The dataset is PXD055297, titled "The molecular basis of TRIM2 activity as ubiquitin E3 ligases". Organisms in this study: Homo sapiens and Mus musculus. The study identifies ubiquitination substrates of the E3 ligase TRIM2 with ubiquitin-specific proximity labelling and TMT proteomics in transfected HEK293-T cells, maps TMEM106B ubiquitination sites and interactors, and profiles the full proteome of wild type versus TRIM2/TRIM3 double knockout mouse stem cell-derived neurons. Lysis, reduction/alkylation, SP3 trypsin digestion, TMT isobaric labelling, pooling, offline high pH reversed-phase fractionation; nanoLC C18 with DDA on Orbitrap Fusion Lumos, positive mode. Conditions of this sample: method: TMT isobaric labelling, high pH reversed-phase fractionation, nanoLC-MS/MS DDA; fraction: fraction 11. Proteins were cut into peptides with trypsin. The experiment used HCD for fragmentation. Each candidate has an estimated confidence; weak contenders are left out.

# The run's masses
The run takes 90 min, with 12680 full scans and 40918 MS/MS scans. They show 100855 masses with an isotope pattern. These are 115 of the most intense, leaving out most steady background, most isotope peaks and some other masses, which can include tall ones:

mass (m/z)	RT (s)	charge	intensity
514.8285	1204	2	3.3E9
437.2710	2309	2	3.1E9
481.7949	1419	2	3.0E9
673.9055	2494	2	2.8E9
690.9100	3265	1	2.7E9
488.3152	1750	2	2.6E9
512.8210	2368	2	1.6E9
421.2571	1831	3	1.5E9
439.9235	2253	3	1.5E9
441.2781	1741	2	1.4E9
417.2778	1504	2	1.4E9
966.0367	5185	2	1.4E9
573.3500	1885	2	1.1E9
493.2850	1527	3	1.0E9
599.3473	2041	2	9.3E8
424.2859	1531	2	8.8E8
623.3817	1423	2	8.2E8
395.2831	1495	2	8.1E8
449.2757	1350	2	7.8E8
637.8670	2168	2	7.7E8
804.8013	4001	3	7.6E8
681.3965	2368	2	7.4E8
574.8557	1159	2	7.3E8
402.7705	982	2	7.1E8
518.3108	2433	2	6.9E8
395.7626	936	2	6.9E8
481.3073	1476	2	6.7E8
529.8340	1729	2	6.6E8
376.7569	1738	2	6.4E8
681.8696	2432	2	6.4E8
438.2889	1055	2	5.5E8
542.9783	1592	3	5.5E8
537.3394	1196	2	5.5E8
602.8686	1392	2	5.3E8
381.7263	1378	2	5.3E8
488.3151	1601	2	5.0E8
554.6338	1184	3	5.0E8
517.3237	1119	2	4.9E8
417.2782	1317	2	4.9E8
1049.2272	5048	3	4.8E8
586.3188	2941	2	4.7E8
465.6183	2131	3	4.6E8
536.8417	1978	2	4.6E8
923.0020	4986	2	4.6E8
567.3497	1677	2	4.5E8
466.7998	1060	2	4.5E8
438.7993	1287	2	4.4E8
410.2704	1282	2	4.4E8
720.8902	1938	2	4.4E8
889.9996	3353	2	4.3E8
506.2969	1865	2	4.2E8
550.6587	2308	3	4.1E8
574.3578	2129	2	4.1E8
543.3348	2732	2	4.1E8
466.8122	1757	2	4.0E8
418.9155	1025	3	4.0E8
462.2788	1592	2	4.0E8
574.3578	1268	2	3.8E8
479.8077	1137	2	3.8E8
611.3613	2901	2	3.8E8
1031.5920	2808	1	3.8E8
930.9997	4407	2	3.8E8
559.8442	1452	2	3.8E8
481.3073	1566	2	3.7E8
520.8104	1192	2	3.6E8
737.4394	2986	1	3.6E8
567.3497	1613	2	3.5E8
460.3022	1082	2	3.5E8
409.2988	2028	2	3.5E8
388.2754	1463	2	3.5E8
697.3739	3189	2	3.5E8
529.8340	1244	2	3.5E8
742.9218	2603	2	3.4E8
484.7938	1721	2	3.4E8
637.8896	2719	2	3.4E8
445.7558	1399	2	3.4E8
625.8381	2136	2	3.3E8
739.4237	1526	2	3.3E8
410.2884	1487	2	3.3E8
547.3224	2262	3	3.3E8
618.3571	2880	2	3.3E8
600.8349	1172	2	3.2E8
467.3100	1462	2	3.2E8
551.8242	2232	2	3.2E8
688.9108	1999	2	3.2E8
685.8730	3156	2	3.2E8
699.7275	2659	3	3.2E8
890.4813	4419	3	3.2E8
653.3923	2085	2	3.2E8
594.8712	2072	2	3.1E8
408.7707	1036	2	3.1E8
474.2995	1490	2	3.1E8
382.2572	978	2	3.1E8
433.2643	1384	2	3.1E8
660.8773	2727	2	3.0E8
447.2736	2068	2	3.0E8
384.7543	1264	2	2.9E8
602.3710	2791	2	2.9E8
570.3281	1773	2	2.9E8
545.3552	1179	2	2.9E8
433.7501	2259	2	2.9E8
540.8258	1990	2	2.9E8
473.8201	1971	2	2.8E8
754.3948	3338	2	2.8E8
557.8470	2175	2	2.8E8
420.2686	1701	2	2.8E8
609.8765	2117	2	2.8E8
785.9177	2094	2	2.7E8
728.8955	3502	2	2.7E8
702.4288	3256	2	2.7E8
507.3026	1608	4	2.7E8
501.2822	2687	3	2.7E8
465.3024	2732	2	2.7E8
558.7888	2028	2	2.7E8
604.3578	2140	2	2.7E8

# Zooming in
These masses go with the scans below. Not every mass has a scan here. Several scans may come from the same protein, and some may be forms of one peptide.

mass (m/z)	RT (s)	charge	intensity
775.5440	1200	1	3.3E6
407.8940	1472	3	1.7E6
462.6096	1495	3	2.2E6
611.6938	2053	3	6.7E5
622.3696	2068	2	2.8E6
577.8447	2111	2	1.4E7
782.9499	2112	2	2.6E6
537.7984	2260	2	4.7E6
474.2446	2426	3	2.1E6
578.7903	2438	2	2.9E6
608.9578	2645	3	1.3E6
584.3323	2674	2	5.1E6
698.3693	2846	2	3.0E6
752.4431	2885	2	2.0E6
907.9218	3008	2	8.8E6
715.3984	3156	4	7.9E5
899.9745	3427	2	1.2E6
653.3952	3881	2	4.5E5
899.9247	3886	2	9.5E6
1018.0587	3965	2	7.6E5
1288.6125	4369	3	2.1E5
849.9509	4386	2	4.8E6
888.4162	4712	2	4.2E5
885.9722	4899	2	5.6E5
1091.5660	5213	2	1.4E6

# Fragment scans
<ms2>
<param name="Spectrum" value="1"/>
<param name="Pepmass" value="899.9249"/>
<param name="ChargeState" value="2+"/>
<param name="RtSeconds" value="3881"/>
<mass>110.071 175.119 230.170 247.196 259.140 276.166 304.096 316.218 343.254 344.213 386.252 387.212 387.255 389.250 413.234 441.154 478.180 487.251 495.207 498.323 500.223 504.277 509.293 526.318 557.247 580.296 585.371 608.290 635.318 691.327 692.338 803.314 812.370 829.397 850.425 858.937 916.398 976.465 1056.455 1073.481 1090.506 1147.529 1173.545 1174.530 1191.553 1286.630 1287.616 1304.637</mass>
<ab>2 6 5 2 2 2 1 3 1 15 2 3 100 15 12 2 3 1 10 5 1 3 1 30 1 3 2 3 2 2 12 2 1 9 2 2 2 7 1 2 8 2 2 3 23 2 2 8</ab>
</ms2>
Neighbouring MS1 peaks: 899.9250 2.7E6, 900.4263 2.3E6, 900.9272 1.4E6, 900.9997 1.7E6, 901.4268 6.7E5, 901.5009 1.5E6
Call: [+229.1629]-NC[+47.9847]LTNFHGMDLTR
How sure: very likely, 90%
Competing matches: none
Protein: Small ribosomal subunit protein eS1 (Rps3a, P97351)
Marked peaks: y(10) 1191.553, y(3) 389.250, b(1) 344.213, y(6) 692.338, b(2) 495.207, y(7) 829.397, y(9) 1090.506, y(11) 1304.637, y(8) 976.465, y(1) 175.119, tag ion 230.170, y(4) 504.277, a(3) 580.296, y(10)-NH3 1174.530, a(1) 316.218, b(2)-NH3 478.180, b(3) 608.290, y(2) 276.166, y(5) 635.318, y(10)-H2O 1173.545, int HGMD 441.154, y(11)-NH3 1287.616, y(9)-NH3 1073.481, y(11)-H2O 1286.630, y(2)-NH3 259.140, b(4)-H2O 691.327, H immonium 110.071, y(7)-NH3 812.370, int GMD 304.096, int TNFH 500.223, y(4)-NH3 487.251

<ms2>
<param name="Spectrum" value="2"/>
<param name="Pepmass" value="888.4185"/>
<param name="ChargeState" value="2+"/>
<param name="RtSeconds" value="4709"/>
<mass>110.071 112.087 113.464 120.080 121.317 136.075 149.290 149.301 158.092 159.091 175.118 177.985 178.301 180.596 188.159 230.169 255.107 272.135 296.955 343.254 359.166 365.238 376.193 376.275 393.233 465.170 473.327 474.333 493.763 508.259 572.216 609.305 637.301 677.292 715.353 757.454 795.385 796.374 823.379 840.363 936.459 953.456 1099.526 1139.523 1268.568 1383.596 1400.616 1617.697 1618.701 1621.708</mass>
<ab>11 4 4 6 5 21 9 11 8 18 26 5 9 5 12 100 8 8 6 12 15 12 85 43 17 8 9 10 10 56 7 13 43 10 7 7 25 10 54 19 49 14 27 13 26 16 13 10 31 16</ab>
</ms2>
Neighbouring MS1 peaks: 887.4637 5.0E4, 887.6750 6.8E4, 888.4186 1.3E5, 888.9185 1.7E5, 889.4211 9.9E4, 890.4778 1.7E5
Call: [+229.1629]-YDEWIYWDSNR
How sure: near certain, 99%
Competing matches: none
Protein: PHD finger protein 20-like protein 1 (Phf20l1, Q8CCJ9)
Marked peaks: tag ion 230.169, y(3) 376.193, b(2) 508.259, b(4) 823.379, b(5) 936.459, b(3) 637.301, b(6) 1099.526, y(9) 1268.568, y(1) 175.118, a(4) 795.385, Y immonium 136.075, y(6) 840.363, W immonium 159.091, b(1) 393.233, y(10) 1383.596, y(3)-NH3 359.166, y(8) 1139.523, a(3) 609.305, a(1) 365.238, y(5) 677.292, y(2)-NH3 272.135, y(1)-NH3 158.092, R-NH3 immonium 112.087

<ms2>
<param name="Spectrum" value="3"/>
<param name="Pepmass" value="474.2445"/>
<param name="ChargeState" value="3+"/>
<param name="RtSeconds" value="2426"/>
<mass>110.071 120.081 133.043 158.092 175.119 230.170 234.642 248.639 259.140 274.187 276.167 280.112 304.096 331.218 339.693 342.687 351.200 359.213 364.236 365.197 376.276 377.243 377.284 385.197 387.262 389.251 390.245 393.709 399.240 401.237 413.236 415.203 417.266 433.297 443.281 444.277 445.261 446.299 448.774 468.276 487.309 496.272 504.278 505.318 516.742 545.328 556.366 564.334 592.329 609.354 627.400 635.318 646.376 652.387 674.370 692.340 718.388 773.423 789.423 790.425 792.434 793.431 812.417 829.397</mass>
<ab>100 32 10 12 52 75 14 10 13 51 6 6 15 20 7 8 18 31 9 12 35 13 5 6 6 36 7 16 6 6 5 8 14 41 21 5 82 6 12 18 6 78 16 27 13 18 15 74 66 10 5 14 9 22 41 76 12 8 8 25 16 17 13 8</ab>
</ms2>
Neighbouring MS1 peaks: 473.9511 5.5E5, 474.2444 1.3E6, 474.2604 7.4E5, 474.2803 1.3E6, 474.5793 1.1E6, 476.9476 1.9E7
Relative to scan 1, the neutral mass is about 378.12 Da lighter. Recurring here: that scan's y(1), y(2), y(3), y(4), y(5), y(6) and y(7).
Call: [+229.1629]-TNFHGMDLTR
How sure: near certain, 99%
Competing matches: none
Protein: Small ribosomal subunit protein eS1 (Rps3a, P97351)
Marked peaks: H immonium 110.071, b(2) 445.261, y(6) 692.340, tag ion 230.170, a(3) 564.334, b(3) 592.329, y(1) 175.119, y(3) 389.251, F immonium 120.081, b(1) 331.218, b(5)²⁺ 393.709, y(4) 504.278, int GMD 304.096, y(5) 635.318, a(2) 417.266, y(2)-NH3 259.140, b(7)²⁺ 516.742, y(1)-NH3 158.092, b(4)²⁺ 365.197, y(7)²⁺ 415.203, y(7) 829.397, y(2) 276.167, b(5)-NH3²⁺ 385.197

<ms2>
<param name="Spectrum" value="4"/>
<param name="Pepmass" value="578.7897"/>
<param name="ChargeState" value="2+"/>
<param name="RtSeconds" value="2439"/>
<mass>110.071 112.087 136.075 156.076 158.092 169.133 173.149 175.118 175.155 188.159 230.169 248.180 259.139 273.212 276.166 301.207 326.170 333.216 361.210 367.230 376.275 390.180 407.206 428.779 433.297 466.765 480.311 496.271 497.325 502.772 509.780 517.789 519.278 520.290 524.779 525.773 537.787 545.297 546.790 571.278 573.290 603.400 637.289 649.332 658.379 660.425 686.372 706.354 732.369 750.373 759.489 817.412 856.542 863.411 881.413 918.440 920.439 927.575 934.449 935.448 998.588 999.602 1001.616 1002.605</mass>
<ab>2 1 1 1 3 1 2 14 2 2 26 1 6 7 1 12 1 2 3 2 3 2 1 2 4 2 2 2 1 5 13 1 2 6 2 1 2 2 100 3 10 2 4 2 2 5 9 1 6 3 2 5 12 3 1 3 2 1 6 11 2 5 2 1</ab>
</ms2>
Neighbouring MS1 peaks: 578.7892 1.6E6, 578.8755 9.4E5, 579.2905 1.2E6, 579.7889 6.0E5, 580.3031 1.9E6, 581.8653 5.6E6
Call: [+229.1629]-MM[+15.9949]EIMTR
How sure: very likely, 90%
Competing matches: [+229.1629]-M[+15.9949]MEIMTR, long shot, 5%
Same sequence; the site is what is uncertain.
Protein: Small ribosomal subunit protein eS1 (Rps3a, P97351)
Marked peaks (first sequence): precursor-CH4SO²⁺ 546.790, tag ion 230.169, y(1) 175.118, b(3)-CH4SO 573.290, b(4)-CH4SO 686.372, y(2)-NH3 259.139, b(4)-H2O 732.369, y(4) 520.290, b(5)-CH4SO 817.412, b(3) 637.289, b(1) 361.210, y(1)-NH3 158.092, b(4) 750.373, y(3)-NH3 390.180, a(1) 333.216, y(5) 649.332, y(3) 407.206, y(2) 276.166, b(5) 881.413, R-NH3 immonium 112.087
Probable co-eluting peptide: [+229.1629]-APVGGLGK[+229.1629], 2+, precursor 578.88. Ions: y(1) 376.275, y(2) 433.297, b(3) 497.325, y(4) 603.400, y(5) 660.425, y(6) 759.489, y(7) 856.542

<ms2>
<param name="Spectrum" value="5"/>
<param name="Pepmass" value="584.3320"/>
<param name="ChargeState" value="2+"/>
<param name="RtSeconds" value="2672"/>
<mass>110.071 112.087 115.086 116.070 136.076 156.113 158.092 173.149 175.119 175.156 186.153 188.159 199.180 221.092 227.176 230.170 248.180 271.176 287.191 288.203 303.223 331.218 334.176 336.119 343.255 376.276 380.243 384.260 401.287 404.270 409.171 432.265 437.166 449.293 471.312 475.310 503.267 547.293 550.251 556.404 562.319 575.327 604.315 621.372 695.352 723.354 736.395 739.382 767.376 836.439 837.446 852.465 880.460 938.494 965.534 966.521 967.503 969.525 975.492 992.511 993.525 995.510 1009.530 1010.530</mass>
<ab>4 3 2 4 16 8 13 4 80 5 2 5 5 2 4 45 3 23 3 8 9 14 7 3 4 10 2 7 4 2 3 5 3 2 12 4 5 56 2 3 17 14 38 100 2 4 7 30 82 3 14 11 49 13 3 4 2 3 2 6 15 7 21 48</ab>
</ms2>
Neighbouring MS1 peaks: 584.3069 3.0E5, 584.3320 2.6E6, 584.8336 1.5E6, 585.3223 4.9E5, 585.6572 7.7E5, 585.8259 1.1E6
Call: [+229.1629]-TTDGYLLR
How sure: near certain, 99%
Competing matches: none
Protein: Small ribosomal subunit protein eS1 (Rps3a, P97351)
Marked peaks: y(5) 621.372, b(5) 767.376, y(1) 175.119, b(3) 547.293, b(6) 880.460, tag ion 230.170, b(4) 604.315, a(5) 739.382, y(2)-NH3 271.176, Y immonium 136.076, b(1) 331.218, y(7) 837.446, precursor-H2O²⁺ 575.327, y(1)-NH3 158.092, a(6) 852.465, a(1) 303.223, y(2) 288.203, int GYL 334.176, y(3)-NH3 384.260, y(6) 736.395, int LL-CO 199.180, b(2) 432.265, int LL 227.176, y(3) 401.287, R-NH3 immonium 112.087, int TDGY 437.166, int DGY 336.119, int GY 221.092, a(2) 404.270

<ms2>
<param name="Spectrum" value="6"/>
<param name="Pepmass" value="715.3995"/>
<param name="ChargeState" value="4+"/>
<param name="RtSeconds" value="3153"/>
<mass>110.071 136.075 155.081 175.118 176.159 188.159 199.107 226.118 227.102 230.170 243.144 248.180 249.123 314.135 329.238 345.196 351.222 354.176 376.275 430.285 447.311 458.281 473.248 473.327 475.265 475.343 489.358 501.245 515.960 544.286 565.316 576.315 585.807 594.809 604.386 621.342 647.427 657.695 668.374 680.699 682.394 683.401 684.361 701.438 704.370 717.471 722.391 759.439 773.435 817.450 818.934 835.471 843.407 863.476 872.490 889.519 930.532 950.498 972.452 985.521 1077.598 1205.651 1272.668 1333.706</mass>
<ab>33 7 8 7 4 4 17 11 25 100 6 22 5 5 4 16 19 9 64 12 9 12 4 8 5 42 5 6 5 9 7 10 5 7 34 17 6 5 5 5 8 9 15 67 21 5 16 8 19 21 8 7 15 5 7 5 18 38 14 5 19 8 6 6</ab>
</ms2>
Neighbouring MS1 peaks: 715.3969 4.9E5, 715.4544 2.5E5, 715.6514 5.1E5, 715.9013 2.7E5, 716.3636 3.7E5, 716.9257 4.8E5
Call: [+229.1629]-DIYTIDHTK[+229.1629]PTPESTPEVK[+229.1629]
How sure: near certain, 99%
Competing matches: none
Protein: Lysine-specific demethylase 4C (Kdm4c, Q8VCD7)
Marked peaks: tag ion 230.170, y(4) 701.438, y(1) 376.275, y(2) 475.343, b(6) 950.498, y(3) 604.386, H immonium 110.071, int PE 227.102, y(4)²⁺ 351.222, b(9)²⁺ 773.435, b(3) 621.342, int PT 199.107, b(1) 345.196, b(4) 722.391, a(2) 430.285, b(2) 458.281, b(7)²⁺ 544.286, b(5) 835.471, b(8)²⁺ 594.809, b(11)²⁺ 872.490, Y immonium 136.075, b(11)-H2O²⁺ 863.476, y(6) 889.519, b(9)³⁺ 515.960, int PES 314.135, b(8)-H2O²⁺ 585.807

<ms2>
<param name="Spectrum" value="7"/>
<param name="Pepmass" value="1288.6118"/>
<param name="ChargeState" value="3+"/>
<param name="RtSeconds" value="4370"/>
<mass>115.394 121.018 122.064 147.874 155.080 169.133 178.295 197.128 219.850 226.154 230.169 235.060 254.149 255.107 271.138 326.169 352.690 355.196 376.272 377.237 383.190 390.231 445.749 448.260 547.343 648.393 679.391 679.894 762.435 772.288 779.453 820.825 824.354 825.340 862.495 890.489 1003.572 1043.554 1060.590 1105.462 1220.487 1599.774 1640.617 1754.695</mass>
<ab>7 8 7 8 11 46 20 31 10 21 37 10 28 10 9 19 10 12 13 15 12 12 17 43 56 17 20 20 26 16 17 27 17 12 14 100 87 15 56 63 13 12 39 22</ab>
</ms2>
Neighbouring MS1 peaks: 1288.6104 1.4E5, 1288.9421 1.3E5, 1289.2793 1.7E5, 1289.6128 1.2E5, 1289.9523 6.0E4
Call: [+229.1629]-FAVTNQIGPVEVDSAPVGVNPC[+57.0215]YDGSHTC[+57.0215]DTTAR
How sure: very likely, 90%
Competing matches: none
Protein: Nidogen-2 (Nid2, O88322)
Marked peaks: b(6) 890.489, b(7) 1003.572, y(10) 1105.462, b(3) 547.343, b(8) 1060.590, int PV-CO 169.133, y(4) 448.260, y(14) 1640.617, tag ion 230.169, int PV 197.128, int GPV 254.149, y(14)²⁺ 820.825, b(5) 762.435, y(15) 1754.695, int PVE 326.169, b(4) 648.393, y(7) 824.354, y(13)²⁺ 772.288, b(8)-NH3 1043.554, b(1) 377.237, a(6) 862.495, y(11) 1220.487, int GPVE 383.190, int SAPV 355.196, int GP 155.080, int GVN 271.138

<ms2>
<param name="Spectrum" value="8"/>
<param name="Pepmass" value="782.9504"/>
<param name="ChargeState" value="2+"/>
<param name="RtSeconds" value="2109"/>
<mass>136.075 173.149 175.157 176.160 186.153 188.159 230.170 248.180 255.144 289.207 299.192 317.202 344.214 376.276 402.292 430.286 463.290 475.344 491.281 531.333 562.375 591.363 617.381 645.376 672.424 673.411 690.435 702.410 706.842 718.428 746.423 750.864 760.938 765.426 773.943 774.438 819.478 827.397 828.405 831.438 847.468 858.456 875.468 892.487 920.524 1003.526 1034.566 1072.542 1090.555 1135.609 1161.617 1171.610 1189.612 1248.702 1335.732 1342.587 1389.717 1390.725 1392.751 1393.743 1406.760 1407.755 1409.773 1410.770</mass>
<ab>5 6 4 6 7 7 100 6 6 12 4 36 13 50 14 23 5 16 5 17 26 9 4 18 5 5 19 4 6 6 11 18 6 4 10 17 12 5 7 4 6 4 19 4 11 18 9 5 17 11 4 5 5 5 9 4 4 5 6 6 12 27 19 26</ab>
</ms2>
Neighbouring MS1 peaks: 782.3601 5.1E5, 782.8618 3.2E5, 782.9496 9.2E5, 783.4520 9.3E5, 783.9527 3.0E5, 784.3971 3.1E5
Call: [+229.1629]-SLTNTEQSVK[+229.1629]
How sure: near certain, 99%
Competing matches: none
Protein: Nidogen-2 (Nid2, O88322)
Marked peaks: tag ion 230.170, y(1) 376.276, b(1) 317.202, y(3) 562.375, b(2) 430.286, b(6) 875.468, y(4) 690.435, b(4) 645.376, b(7) 1003.526, b(3) 531.333, precursor-NH3²⁺ 774.438, b(8) 1090.555, y(2) 475.344, a(2) 402.292, a(1) 289.207, y(5) 819.478, y(8) 1135.609, b(5) 746.423, y(6) 920.524, precursor-H2O²⁺ 773.943, y(7) 1034.566, a(5) 718.428, a(6) 847.468, y(4)-NH3 673.411, b(8)-H2O 1072.542, b(9)-H2O 1171.610, y(9) 1248.702, y(4)-H2O 672.424, a(4) 617.381

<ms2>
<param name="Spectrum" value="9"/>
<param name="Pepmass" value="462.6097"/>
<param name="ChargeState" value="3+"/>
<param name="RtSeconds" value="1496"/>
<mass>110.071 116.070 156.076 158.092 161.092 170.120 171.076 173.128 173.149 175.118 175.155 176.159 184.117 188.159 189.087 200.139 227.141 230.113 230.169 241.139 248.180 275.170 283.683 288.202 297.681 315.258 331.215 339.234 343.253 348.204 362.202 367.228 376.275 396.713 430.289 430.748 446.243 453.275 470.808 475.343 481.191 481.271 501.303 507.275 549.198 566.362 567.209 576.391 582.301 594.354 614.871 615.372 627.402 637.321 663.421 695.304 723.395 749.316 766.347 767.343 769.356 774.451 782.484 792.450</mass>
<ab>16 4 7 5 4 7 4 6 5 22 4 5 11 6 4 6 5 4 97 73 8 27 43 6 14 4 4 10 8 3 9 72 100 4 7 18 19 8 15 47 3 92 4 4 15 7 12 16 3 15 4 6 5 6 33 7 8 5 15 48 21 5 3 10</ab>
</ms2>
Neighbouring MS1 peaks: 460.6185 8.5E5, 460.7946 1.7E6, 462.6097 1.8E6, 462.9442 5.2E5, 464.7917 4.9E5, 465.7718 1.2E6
Call: [+229.1629]-HNLESTVK[+229.1629]
How sure: near certain, 99%
Competing matches: none
Protein: E3 ubiquitin-protein ligase DZIP3 (Dzip3, Q7TPV2)
Marked peaks: y(1) 376.275, tag ion 230.169, b(2) 481.271, b(2)²⁺ 241.139, b(1) 367.228, y(2) 475.343, y(4) 663.421, y(3) 576.391, H immonium 110.071, b(3) 594.354, b(3)²⁺ 297.681, b(1)²⁺ 184.117, a(1) 339.234, b(4)²⁺ 362.202, y(6)²⁺ 453.275, b(4) 723.395, a(3) 566.362, y(5)-H2O 774.451, int ST-H2O 171.076, int ST 189.087, b(5)-H2O²⁺ 396.713, int ST-CO 161.092

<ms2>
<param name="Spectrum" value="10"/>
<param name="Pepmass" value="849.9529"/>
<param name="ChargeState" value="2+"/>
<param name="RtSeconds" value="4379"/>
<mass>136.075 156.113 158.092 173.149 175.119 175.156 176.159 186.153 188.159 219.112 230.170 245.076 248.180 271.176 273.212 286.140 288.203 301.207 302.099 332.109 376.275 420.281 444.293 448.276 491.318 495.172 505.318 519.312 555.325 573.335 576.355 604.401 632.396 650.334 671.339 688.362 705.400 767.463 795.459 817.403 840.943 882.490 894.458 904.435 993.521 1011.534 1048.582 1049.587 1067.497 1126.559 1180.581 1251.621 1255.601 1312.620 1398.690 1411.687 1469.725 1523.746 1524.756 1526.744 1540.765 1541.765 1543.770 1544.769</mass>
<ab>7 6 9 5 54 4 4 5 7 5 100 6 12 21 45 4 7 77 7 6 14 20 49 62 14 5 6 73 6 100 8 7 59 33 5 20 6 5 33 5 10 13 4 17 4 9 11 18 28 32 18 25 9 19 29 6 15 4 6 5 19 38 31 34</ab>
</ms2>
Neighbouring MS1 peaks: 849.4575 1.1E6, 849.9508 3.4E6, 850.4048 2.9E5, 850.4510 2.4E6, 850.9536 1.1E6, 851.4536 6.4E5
Call: [+229.1629]-AFALYSEDEGVLR
How sure: near certain, 99%
Competing matches: none
Protein: Nidogen-2 (Nid2, O88322)
Marked peaks: y(5) 573.335, tag ion 230.170, b(1) 301.207, b(3) 519.312, b(2) 448.276, b(4) 632.396, y(1) 175.119, y(4) 444.293, a(1) 273.212, b(5) 795.459, b(8) 1126.559, y(12) 1398.690, y(9) 1067.497, y(11) 1251.621, y(2)-NH3 271.176, y(6) 688.362, a(2) 420.281, b(10) 1312.620, y(10) 1180.581, y(8) 904.435, a(3) 491.318, b(6) 882.490, precursor-H2O²⁺ 840.943, b(7) 1011.534, b(9) 1255.601, y(1)-NH3 158.092, a(4) 604.401, int DEG 302.099, Y immonium 136.075, y(2) 288.203, b(11) 1411.687, int SED 332.109, y(5)-H2O 555.325, int ED 245.076, a(5) 767.463, int YSED 495.172, y(6)-NH3 671.339, y(7) 817.403, int FA 219.112, b(7)-H2O 993.521, int EGV 286.140
Probable co-eluting peptide: [+229.1629]-AFSDPFVEAEK[+229.1629], 2+, precursor 849.46. Ions: y(1) 376.275, y(2) 505.318, y(3) 576.355, b(4) 650.334, y(4) 705.400, b(6) 894.458, y(7) 1048.582

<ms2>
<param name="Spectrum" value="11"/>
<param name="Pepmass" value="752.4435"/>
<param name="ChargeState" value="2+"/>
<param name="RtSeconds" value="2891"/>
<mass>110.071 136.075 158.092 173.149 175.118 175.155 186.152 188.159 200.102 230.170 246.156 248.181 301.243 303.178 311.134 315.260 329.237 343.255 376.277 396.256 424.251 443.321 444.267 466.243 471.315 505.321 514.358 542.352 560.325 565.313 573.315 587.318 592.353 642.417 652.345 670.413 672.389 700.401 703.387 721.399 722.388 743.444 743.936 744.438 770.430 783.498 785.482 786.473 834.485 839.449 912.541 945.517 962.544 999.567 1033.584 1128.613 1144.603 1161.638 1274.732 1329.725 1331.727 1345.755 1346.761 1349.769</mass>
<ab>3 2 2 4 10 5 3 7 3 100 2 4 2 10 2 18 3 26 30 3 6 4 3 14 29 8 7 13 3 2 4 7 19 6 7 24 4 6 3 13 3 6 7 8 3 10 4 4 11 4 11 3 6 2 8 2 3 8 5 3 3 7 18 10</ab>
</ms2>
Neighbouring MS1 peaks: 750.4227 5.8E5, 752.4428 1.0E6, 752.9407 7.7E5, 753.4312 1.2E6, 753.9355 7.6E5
Call: [+229.1629]-LQAQLESEK[+229.1629]
How sure: near certain, 99%
Competing matches: none
Protein: TATA element modulatory factor (Tmf1, B9EKI3)
Marked peaks: tag ion 230.170, y(1) 376.277, b(2) 471.315, b(1) 343.255, b(4) 670.413, y(3) 592.353, a(1) 315.260, y(4) 721.399, b(3) 542.352, y(5) 834.485, b(6) 912.541, b(5) 783.498, y(7) 1033.584, y(8) 1161.638, y(2) 505.321, precursor-NH3²⁺+i 744.438, precursor-NH3²⁺ 743.936, a(3) 514.358, a(4) 642.417, precursor-H2O²⁺ 743.444, y(6) 962.544, a(2) 443.321, y(8)-NH3 1144.603, y(6)-NH3 945.517, int QA 200.102, y(4)-H2O 703.387, b(7) 999.567, b(8) 1128.613

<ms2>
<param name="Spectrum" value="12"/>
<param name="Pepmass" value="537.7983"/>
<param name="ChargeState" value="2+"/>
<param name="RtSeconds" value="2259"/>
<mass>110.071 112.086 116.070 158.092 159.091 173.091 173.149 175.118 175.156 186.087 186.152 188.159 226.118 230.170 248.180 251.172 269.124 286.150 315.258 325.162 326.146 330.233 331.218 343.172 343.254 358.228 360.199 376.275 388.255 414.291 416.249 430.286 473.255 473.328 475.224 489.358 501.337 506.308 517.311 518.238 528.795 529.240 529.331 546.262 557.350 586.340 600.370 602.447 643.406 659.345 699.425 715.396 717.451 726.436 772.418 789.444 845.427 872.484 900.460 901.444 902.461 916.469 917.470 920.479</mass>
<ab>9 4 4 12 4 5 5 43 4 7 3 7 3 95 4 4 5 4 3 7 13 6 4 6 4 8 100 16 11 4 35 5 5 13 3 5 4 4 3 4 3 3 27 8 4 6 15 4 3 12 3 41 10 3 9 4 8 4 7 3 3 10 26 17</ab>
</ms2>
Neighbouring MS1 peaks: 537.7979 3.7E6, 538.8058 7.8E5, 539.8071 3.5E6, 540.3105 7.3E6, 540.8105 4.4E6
Call: [+229.1629]-WIADGQR
How sure: near certain, 99%
Competing matches: none
Protein: tRNA (guanine(10)-N(2))-methyltransferase TRMT11 (Trmt11, Q9CWH5)
Marked peaks: y(3) 360.199, tag ion 230.170, y(1) 175.118, b(4) 715.396, b(1) 416.249, b(2) 529.331, b(3) 600.370, y(1)-NH3 158.092, y(6) 659.345, a(1) 388.255, b(5) 772.418, y(5) 546.262, int GQ 186.087, y(3)-NH3 343.172, a(2) 501.337, R-NH3 immonium 112.086, y(2)-NH3 286.150, W immonium 159.091, precursor-H2O²⁺ 528.795, y(4) 475.224, y(5)-NH3 529.240

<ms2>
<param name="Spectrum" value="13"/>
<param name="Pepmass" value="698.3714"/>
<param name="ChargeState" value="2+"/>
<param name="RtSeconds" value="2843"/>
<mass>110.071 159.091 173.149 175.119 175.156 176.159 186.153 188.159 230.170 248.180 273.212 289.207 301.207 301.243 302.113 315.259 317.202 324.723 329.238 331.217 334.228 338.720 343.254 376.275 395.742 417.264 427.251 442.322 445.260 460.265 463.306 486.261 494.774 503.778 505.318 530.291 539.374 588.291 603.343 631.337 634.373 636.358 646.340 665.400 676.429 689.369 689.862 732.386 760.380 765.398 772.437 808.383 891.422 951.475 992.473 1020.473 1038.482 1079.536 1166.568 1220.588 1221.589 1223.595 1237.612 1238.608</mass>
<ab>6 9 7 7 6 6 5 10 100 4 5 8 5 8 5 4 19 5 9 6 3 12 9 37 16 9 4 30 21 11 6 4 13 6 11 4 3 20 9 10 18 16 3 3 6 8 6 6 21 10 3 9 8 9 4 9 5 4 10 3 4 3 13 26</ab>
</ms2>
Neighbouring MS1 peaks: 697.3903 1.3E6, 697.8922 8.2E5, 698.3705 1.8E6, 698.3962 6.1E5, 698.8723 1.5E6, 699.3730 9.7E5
Call: [+229.1629]-SQWEMEK[+229.1629]
How sure: near certain, 99%
Competing matches: none
Protein: E3 ubiquitin-protein ligase DZIP3 (Dzip3, Q7TPV2)
Marked peaks: tag ion 230.170, y(1) 376.275, b(2) 445.260, b(4) 760.380, b(1) 317.202, y(3) 636.358, y(2) 505.318, b(3) 631.337, y(4) 765.398, b(6) 1020.473, a(3) 603.343, W immonium 159.091, y(5) 951.475, a(2) 417.264, b(5) 891.422, precursor-H2O²⁺ 689.369, a(1) 289.207, a(4) 732.386, precursor-NH3²⁺ 689.862, y(6) 1079.536, a(6) 992.473, b(2)-H2O 427.251

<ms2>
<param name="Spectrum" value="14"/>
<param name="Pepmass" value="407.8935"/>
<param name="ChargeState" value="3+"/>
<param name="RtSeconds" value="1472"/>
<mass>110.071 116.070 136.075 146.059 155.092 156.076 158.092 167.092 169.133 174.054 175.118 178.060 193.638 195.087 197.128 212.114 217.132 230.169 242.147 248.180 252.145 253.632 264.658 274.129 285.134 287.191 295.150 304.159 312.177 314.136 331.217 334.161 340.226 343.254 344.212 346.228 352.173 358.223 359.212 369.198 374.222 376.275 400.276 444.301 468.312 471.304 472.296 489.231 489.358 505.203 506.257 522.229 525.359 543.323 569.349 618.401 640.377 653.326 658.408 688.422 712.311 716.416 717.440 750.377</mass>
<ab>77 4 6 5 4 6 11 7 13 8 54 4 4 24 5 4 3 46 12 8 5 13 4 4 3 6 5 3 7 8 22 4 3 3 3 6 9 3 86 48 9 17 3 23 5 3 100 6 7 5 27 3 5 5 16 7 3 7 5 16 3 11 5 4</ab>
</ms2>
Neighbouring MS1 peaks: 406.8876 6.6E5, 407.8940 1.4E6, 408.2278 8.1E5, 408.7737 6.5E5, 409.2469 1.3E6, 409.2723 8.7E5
Call: [+229.1629]-ELPFHGHR
How sure: near certain, 99%
Competing matches: none
Protein: Haloacid dehalogenase-like hydrolase domain-containing 5 (Hdhd5, Q91WM2)
Marked peaks: b(2) 472.296, b(1) 359.212, H immonium 110.071, y(1) 175.118, y(3) 369.198, tag ion 230.169, y(4) 506.257, int HG 195.087, a(2) 444.301, a(1) 331.217, a(4) 688.422, b(3) 569.349, y(4)²⁺ 253.632, y(1)-NH3 158.092, b(4) 716.416, y(3)-NH3 352.173, y(5) 653.326, int HG-CO 167.092, y(2) 312.177, y(4)-NH3 489.231, y(2)-NH3 295.150, y(6) 750.377, int FH 285.134

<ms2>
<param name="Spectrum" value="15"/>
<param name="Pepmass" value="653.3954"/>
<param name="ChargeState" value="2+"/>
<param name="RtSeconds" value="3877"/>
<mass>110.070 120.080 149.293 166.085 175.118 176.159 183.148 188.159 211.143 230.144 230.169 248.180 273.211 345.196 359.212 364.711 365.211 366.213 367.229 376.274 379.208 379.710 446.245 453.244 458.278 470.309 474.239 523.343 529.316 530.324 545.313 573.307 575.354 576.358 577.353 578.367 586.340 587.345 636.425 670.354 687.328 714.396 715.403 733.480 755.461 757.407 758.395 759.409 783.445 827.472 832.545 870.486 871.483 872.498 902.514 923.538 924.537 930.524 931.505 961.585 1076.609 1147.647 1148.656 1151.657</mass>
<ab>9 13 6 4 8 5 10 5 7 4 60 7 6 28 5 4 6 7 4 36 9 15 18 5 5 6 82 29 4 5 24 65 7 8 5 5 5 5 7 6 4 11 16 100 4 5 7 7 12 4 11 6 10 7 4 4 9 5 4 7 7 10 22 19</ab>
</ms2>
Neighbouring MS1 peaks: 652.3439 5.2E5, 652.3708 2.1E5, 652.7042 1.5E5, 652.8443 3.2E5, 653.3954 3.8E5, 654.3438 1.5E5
Call: [+229.1629]-DEVPIFK[+229.1629]
How sure: near certain, 99%
Competing matches: none
Protein: E3 ubiquitin-protein ligase DZIP3 (Dzip3, Q7TPV2)
Marked peaks: y(4) 733.480, b(2) 474.239, b(3) 573.307, tag ion 230.169, y(1) 376.274, y(2) 523.343, b(1) 345.196, a(3) 545.313, a(2) 446.245, F immonium 120.080, b(5) 783.445, y(5) 832.545, int PI-CO 183.148, y(3) 636.425, y(6) 961.585, int PI 211.143, b(4) 670.354, b(6) 930.524, a(6) 902.514

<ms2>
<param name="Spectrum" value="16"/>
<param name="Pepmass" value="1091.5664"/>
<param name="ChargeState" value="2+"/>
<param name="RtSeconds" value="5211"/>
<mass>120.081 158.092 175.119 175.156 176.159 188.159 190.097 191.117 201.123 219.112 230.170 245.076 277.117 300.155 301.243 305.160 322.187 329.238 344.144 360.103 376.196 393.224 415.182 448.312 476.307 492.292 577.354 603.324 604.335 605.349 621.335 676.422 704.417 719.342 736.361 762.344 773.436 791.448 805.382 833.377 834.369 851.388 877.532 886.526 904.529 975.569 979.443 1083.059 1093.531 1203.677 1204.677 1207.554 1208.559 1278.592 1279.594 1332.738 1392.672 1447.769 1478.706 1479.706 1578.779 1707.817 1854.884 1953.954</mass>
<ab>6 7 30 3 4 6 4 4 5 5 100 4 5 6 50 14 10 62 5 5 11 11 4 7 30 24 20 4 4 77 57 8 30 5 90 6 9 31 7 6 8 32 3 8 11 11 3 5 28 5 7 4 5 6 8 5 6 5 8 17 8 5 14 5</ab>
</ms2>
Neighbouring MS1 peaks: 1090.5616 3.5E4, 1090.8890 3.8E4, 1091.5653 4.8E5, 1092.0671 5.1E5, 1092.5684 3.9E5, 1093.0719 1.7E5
Call: [+229.1629]-VFEVSLADLQN[+0.9840]DEVAFR
How sure: near certain, 98%
Competing matches: none
Protein: Small ribosomal subunit protein eS1 (Rps3a, P97351)
Marked peaks: tag ion 230.170, y(6) 736.361, b(3) 605.349, b(1) 329.238, y(5) 621.335, a(1) 301.243, y(7) 851.388, b(5) 791.448, y(1) 175.119, b(2) 476.307, b(4) 704.417, y(4) 492.292, a(3) 577.354, y(2)-NH3 305.160, y(3) 393.224, y(3)-NH3 376.196, b(6) 904.529, b(7) 975.569, y(2) 322.187, b(5)-H2O 773.436, y(11)+i 1279.594, y(7)-NH3 834.369, y(13) 1478.706, b(6)-H2O 886.526, a(4) 676.422, y(1)-NH3 158.092, a(2) 448.312, b(9)+i 1204.677, F immonium 120.081, int LAD 300.155, y(11) 1278.592, y(7)-H2O 833.377, int SL 201.123, b(9) 1203.677, int FE 277.117, y(10)+i 1208.559, precursor-NH3²⁺ 1083.059, int DEV 344.144, int AF 219.112, int N[+0.9840]DE 360.103, int DEVA 415.182, int AF-CO 191.117, y(10) 1207.554, y(5)-H2O 603.324, int DE 245.076, y(8) 979.443

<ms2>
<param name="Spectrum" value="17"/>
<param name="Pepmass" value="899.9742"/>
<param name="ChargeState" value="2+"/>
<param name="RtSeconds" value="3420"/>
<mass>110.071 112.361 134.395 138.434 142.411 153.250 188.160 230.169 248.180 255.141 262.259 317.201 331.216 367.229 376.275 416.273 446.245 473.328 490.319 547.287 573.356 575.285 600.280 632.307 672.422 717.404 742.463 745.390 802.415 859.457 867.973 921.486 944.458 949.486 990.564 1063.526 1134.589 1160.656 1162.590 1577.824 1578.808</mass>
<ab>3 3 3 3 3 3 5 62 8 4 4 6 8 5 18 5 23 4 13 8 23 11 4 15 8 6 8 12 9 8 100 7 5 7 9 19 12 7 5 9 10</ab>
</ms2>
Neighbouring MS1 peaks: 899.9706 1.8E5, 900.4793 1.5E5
Call: [+229.1629]-TDEGLGFNVM[+15.9949]GGK[+229.1629]
How sure: near certain, 99%
Competing matches: none
Protein: Protein lin-7 homolog A (Lin7a, Q8JZS0)
Marked peaks: precursor-CH4SO²⁺ 867.973, tag ion 230.169, y(4)-CH4SO 573.356, b(2) 446.245, b(8) 1063.526, y(1) 376.275, b(4) 632.307, y(3) 490.319, b(5) 745.390, b(3) 575.285, b(6) 802.415, a(3) 547.287, b(1) 331.216, y(5)-CH4SO 672.422, b(7) 949.486, y(10)-CH4SO 1160.656, a(7) 921.486, b(9) 1162.590, y(2)-NH3 416.273

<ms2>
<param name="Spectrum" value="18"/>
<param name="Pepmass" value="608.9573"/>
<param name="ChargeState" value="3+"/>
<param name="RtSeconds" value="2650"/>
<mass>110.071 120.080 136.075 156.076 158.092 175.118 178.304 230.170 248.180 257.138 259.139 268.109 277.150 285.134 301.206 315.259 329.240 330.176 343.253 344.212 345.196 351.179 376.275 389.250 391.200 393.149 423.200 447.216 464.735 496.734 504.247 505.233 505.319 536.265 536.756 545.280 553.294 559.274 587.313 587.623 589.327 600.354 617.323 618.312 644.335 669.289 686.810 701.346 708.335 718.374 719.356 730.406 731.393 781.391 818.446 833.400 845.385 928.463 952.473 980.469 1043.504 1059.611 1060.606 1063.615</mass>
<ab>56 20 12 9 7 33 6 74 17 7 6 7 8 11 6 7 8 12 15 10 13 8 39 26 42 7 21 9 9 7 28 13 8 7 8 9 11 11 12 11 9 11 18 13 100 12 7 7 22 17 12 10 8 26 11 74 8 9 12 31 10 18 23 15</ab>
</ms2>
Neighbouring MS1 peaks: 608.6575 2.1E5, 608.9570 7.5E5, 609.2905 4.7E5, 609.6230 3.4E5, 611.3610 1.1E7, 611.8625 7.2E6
Call: [+229.1629]-N[+0.9840]C[+57.0215]LTNFHGM[+15.9949]DLTR
How sure: likely, 70%
Competing matches: [+229.1629]-NC[+57.0215]LTN[+0.9840]FHGM[+15.9949]DLTR, long shot, 25%
Same sequence; the site is what is uncertain.
Protein: Small ribosomal subunit protein eS1 (Rps3a, P97351)
Marked peaks (first sequence): y(6)-CH4SO 644.335, b(5) 833.400, tag ion 230.170, H immonium 110.071, y(7)-CH4SO²⁺ 391.200, y(1) 175.118, b(6) 980.469, y(3) 389.250, y(7)-CH4SO 781.391, y(6) 708.335, y(7)²⁺ 423.200, F immonium 120.080, b(1) 345.196, b(3) 618.312, y(5)-CH4SO 587.313, a(6) 952.473, b(4) 719.356, precursor-CH4SO³⁺ 587.623, y(8)-CH4SO²⁺ 464.735, y(8)-CH4SO 928.463, y(7) 845.385, y(8)²⁺ 496.734, y(1)-NH3 158.092, b(4)-H2O 701.346, y(2)-NH3 259.139

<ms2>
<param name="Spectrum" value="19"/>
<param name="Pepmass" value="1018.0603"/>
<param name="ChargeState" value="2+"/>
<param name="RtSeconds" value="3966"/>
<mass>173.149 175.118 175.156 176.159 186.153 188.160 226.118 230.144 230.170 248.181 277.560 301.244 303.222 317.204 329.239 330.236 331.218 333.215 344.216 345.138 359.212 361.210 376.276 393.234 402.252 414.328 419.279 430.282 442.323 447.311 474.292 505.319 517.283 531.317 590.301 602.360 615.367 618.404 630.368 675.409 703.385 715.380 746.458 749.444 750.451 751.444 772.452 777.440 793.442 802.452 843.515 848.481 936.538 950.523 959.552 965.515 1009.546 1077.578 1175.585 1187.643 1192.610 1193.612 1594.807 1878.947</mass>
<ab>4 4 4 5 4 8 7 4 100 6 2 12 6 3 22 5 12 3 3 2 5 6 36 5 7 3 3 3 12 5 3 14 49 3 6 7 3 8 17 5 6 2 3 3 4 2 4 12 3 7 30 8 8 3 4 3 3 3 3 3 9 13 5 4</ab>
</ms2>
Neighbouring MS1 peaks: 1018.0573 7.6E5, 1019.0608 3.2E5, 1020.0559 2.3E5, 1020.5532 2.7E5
Call: [+229.1629]-TADLFATQDPQIEK[+229.1629]
How sure: near certain, 99%
Competing matches: none
Protein: Estradiol 17-beta-dehydrogenase 11 (Hsd17b11, Q9EQ06)
Marked peaks: tag ion 230.170, b(3) 517.283, y(1) 376.276, y(5) 843.515, b(4) 630.368, y(2) 505.319, b(9)+i 1193.612, b(5) 777.440, b(1) 331.218, b(9) 1192.610, b(6) 848.481, y(3) 618.404, int PQ 226.118, b(2) 402.252, y(10)²⁺ 703.385, a(1) 303.222, precursor-NH3²⁺ 1009.546, a(5) 749.444, y(8) 1187.643, b(8) 1077.578, y(4) 746.458, b(9)-NH3 1175.585

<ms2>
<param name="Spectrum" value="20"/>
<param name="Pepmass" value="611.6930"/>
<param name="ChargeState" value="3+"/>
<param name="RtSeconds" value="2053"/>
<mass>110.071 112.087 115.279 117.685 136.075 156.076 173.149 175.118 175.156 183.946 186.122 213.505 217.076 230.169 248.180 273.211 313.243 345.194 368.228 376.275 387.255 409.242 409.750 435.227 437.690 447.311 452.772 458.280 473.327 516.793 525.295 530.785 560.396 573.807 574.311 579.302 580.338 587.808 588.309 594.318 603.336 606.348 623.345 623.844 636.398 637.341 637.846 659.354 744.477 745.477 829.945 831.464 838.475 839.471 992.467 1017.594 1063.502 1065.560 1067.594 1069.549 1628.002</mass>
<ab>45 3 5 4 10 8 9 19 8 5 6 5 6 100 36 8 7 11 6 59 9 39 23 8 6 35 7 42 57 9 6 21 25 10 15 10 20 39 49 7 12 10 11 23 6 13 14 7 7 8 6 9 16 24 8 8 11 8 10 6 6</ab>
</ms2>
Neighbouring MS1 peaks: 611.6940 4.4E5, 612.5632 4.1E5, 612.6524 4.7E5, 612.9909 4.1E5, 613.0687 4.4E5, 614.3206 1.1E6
Call: [+229.1629]-DK[+229.1629]DNENVIAK[+229.1629]
How sure: near certain, 99%
Competing matches: none
Protein: TATA element modulatory factor (Tmf1, B9EKI3)
Marked peaks: tag ion 230.169, y(1) 376.275, b(6)²⁺+i 588.309, b(6)²⁺ 587.808, b(3)²⁺ 409.242, y(2) 447.311, y(3) 560.396, b(5)²⁺ 530.785, b(7)²⁺+i 637.846, b(7)²⁺ 637.341, b(1) 345.194, y(5)²⁺ 387.255

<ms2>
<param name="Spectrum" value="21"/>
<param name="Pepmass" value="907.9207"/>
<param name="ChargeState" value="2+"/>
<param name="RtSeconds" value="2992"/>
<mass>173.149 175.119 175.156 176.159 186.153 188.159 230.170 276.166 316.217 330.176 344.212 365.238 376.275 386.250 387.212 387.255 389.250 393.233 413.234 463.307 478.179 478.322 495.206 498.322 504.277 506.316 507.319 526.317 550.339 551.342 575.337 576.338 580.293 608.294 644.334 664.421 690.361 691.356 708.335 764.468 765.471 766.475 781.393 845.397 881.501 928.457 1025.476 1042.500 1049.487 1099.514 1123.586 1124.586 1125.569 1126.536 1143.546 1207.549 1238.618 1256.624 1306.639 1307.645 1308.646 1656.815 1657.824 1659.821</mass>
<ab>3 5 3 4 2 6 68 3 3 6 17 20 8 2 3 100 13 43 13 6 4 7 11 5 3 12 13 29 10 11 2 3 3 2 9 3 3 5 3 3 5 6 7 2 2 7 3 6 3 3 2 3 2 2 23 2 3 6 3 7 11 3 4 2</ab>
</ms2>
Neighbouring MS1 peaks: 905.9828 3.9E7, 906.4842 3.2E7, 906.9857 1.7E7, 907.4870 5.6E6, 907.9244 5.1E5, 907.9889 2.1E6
Call: [+229.1629]-NC[+47.9847]LTNFHGM[+15.9949]DLTR
How sure: toss-up, 40%
Competing matches: something unlisted, toss-up, 60%
Protein: Small ribosomal subunit protein eS1 (Rps3a, P97351), if the peptide is right
Marked peaks: tag ion 230.170, y(10)-CH4SO 1143.546, b(1) 344.212, y(3) 389.250, b(2) 495.206, y(6)-CH4SO 644.334, y(8)-CH4SO 928.457, y(7)-CH4SO 781.393, y(9)-CH4SO 1042.500, y(1) 175.119, b(2)-NH3 478.179, a(1) 316.217, a(3) 580.293, y(4) 504.277, y(2) 276.166, y(6) 708.335, b(3) 608.294, y(7) 845.397, y(10) 1207.549

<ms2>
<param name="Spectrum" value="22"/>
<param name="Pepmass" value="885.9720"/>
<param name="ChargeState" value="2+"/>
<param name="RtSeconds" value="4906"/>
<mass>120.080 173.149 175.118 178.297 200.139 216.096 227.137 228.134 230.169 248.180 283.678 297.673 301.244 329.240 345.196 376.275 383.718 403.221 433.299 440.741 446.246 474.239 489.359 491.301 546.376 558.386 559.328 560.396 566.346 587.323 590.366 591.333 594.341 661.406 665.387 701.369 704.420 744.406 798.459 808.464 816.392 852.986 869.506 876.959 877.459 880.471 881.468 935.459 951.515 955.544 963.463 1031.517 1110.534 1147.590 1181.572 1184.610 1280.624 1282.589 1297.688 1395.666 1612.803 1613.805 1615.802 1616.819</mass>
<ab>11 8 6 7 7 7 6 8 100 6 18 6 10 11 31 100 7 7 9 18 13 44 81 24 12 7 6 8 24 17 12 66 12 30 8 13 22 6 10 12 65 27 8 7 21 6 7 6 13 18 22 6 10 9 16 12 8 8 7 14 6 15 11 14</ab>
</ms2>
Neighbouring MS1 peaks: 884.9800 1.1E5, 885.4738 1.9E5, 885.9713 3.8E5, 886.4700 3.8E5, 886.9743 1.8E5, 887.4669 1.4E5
Call: [+229.1629]-DEINDFFAVDK[+229.1629]
How sure: near certain, 99%
Competing matches: none
Protein: Condensin-2 complex subunit D3 (Ncapd3, Q6ZQK0)
Marked peaks: y(1) 376.275, tag ion 230.169, b(5) 816.392, b(2) 474.239, b(1) 345.196, y(4) 661.406, y(2) 491.301, b(6) 963.463, precursor-NH3²⁺ 877.459, y(6) 955.544, b(3) 587.323, b(8) 1181.572, b(10) 1395.666, a(2) 446.246, b(4) 701.369, y(8) 1184.610, y(3) 590.366, y(5) 808.464, F immonium 120.080, b(7) 1110.534, b(9) 1280.624, int IN 228.134, precursor-H2O²⁺ 876.959, y(9) 1297.688, int IN-CO 200.139, a(6) 935.459, a(3) 559.328

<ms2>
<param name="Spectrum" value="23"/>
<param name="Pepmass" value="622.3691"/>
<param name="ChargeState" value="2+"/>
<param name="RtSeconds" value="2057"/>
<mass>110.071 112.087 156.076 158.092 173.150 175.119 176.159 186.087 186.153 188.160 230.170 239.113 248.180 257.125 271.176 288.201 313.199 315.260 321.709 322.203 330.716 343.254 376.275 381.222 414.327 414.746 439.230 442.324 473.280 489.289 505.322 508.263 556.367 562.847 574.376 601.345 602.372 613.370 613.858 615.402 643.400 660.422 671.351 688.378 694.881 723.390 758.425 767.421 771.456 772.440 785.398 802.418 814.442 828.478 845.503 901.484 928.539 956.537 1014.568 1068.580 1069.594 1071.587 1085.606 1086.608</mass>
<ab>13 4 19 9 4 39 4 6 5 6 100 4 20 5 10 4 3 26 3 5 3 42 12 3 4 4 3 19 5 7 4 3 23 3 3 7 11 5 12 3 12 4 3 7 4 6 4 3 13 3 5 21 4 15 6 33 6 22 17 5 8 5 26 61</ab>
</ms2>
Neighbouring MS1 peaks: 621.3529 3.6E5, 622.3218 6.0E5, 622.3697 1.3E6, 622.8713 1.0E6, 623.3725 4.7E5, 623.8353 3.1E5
Call: [+229.1629]-LVNSQGQLR
How sure: near certain, 99%
Competing matches: none
Protein: Haloacid dehalogenase-like hydrolase domain-containing 5 (Hdhd5, Q91WM2)
Marked peaks: tag ion 230.170, b(1) 343.254, y(1) 175.119, y(8) 901.484, a(1) 315.260, b(3) 556.367, b(7) 956.537, y(7) 802.418, b(2) 442.324, b(6) 828.478, b(5) 771.456, b(4) 643.400, precursor-NH3²⁺ 613.858, y(2)-NH3 271.176, y(1)-NH3 158.092, y(6) 688.378, y(5) 601.345, int QG 186.087, a(7) 928.539, y(4) 473.280, precursor-H2O²⁺ 613.370, y(7)-NH3 785.398, R-NH3 immonium 112.087, a(2) 414.327, y(2) 288.201, y(6)-NH3 671.351, a(4) 615.402

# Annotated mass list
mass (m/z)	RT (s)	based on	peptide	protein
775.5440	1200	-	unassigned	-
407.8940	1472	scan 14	[+229.1629]-ELPFHGHR	Hdhd5
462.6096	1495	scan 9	[+229.1629]-HNLESTVK[+229.1629]	Dzip3
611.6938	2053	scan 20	[+229.1629]-DK[+229.1629]DNENVIAK[+229.1629]	Tmf1
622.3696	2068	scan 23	[+229.1629]-LVNSQGQLR	Hdhd5
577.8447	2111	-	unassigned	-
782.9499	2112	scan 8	[+229.1629]-SLTNTEQSVK[+229.1629]	Nid2
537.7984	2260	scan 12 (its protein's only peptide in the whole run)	[+229.1629]-WIADGQR	Trmt11 (rests on one peptide)
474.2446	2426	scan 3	[+229.1629]-TNFHGMDLTR	Rps3a
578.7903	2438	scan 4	[+229.1629]-MM[+15.9949]EIMTR (site uncertain)	Rps3a
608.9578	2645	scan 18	[+229.1629]-N[+0.9840]C[+57.0215]LTNFHGM[+15.9949]DLTR (site uncertain)	Rps3a
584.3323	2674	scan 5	[+229.1629]-TTDGYLLR	Rps3a
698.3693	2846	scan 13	[+229.1629]-SQWEMEK[+229.1629]	Dzip3
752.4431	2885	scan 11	[+229.1629]-LQAQLESEK[+229.1629]	Tmf1
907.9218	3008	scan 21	[+229.1629]-NC[+47.9847]LTNFHGM[+15.9949]DLTR (only a guess)	Rps3a, if the peptide is right
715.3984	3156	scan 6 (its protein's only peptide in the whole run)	[+229.1629]-DIYTIDHTK[+229.1629]PTPESTPEVK[+229.1629]	Kdm4c (rests on one peptide)
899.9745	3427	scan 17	[+229.1629]-TDEGLGFNVM[+15.9949]GGK[+229.1629]	Lin7a
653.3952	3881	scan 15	[+229.1629]-DEVPIFK[+229.1629]	Dzip3
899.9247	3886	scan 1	[+229.1629]-NC[+47.9847]LTNFHGMDLTR	Rps3a
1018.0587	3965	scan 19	[+229.1629]-TADLFATQDPQIEK[+229.1629]	Hsd17b11
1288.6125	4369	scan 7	[+229.1629]-FAVTNQIGPVEVDSAPVGVNPC[+57.0215]YDGSHTC[+57.0215]DTTAR	Nid2
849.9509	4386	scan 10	[+229.1629]-AFALYSEDEGVLR	Nid2
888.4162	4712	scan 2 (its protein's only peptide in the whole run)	[+229.1629]-YDEWIYWDSNR	Phf20l1 (rests on one peptide)
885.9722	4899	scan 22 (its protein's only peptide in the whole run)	[+229.1629]-DEINDFFAVDK[+229.1629]	Ncapd3 (rests on one peptide)
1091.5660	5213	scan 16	[+229.1629]-VFEVSLADLQN[+0.9840]DEVAFR	Rps3a

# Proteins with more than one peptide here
- Scans 1, 3, 4, 5, 16 and 18: 5 peptides of Small ribosomal subunit protein eS1 (Rps3a, P97351). These scans cover residues 66-82, 95-107, 129-136 and 168-174 of its 264 residues. Scan 21 may belong here too.
- Scans 7, 8 and 10: 3 peptides of Nidogen-2 (Nid2, O88322). These scans cover residues 244-253 and 752-798 of its 1403 residues.
- Scans 9, 13 and 15: 3 peptides of E3 ubiquitin-protein ligase DZIP3 (Dzip3, Q7TPV2). These scans cover residues 382-388 and 834-848 of its 1204 residues.
- Scans 11 and 20: 2 peptides of TATA element modulatory factor (Tmf1, B9EKI3). These scans cover residues 581-590 and 843-851 of its 1091 residues.
- Scans 14 and 23: 2 peptides of Haloacid dehalogenase-like hydrolase domain-containing 5 (Hdhd5, Q91WM2). These scans cover residues 74-82 and 380-387 of its 419 residues.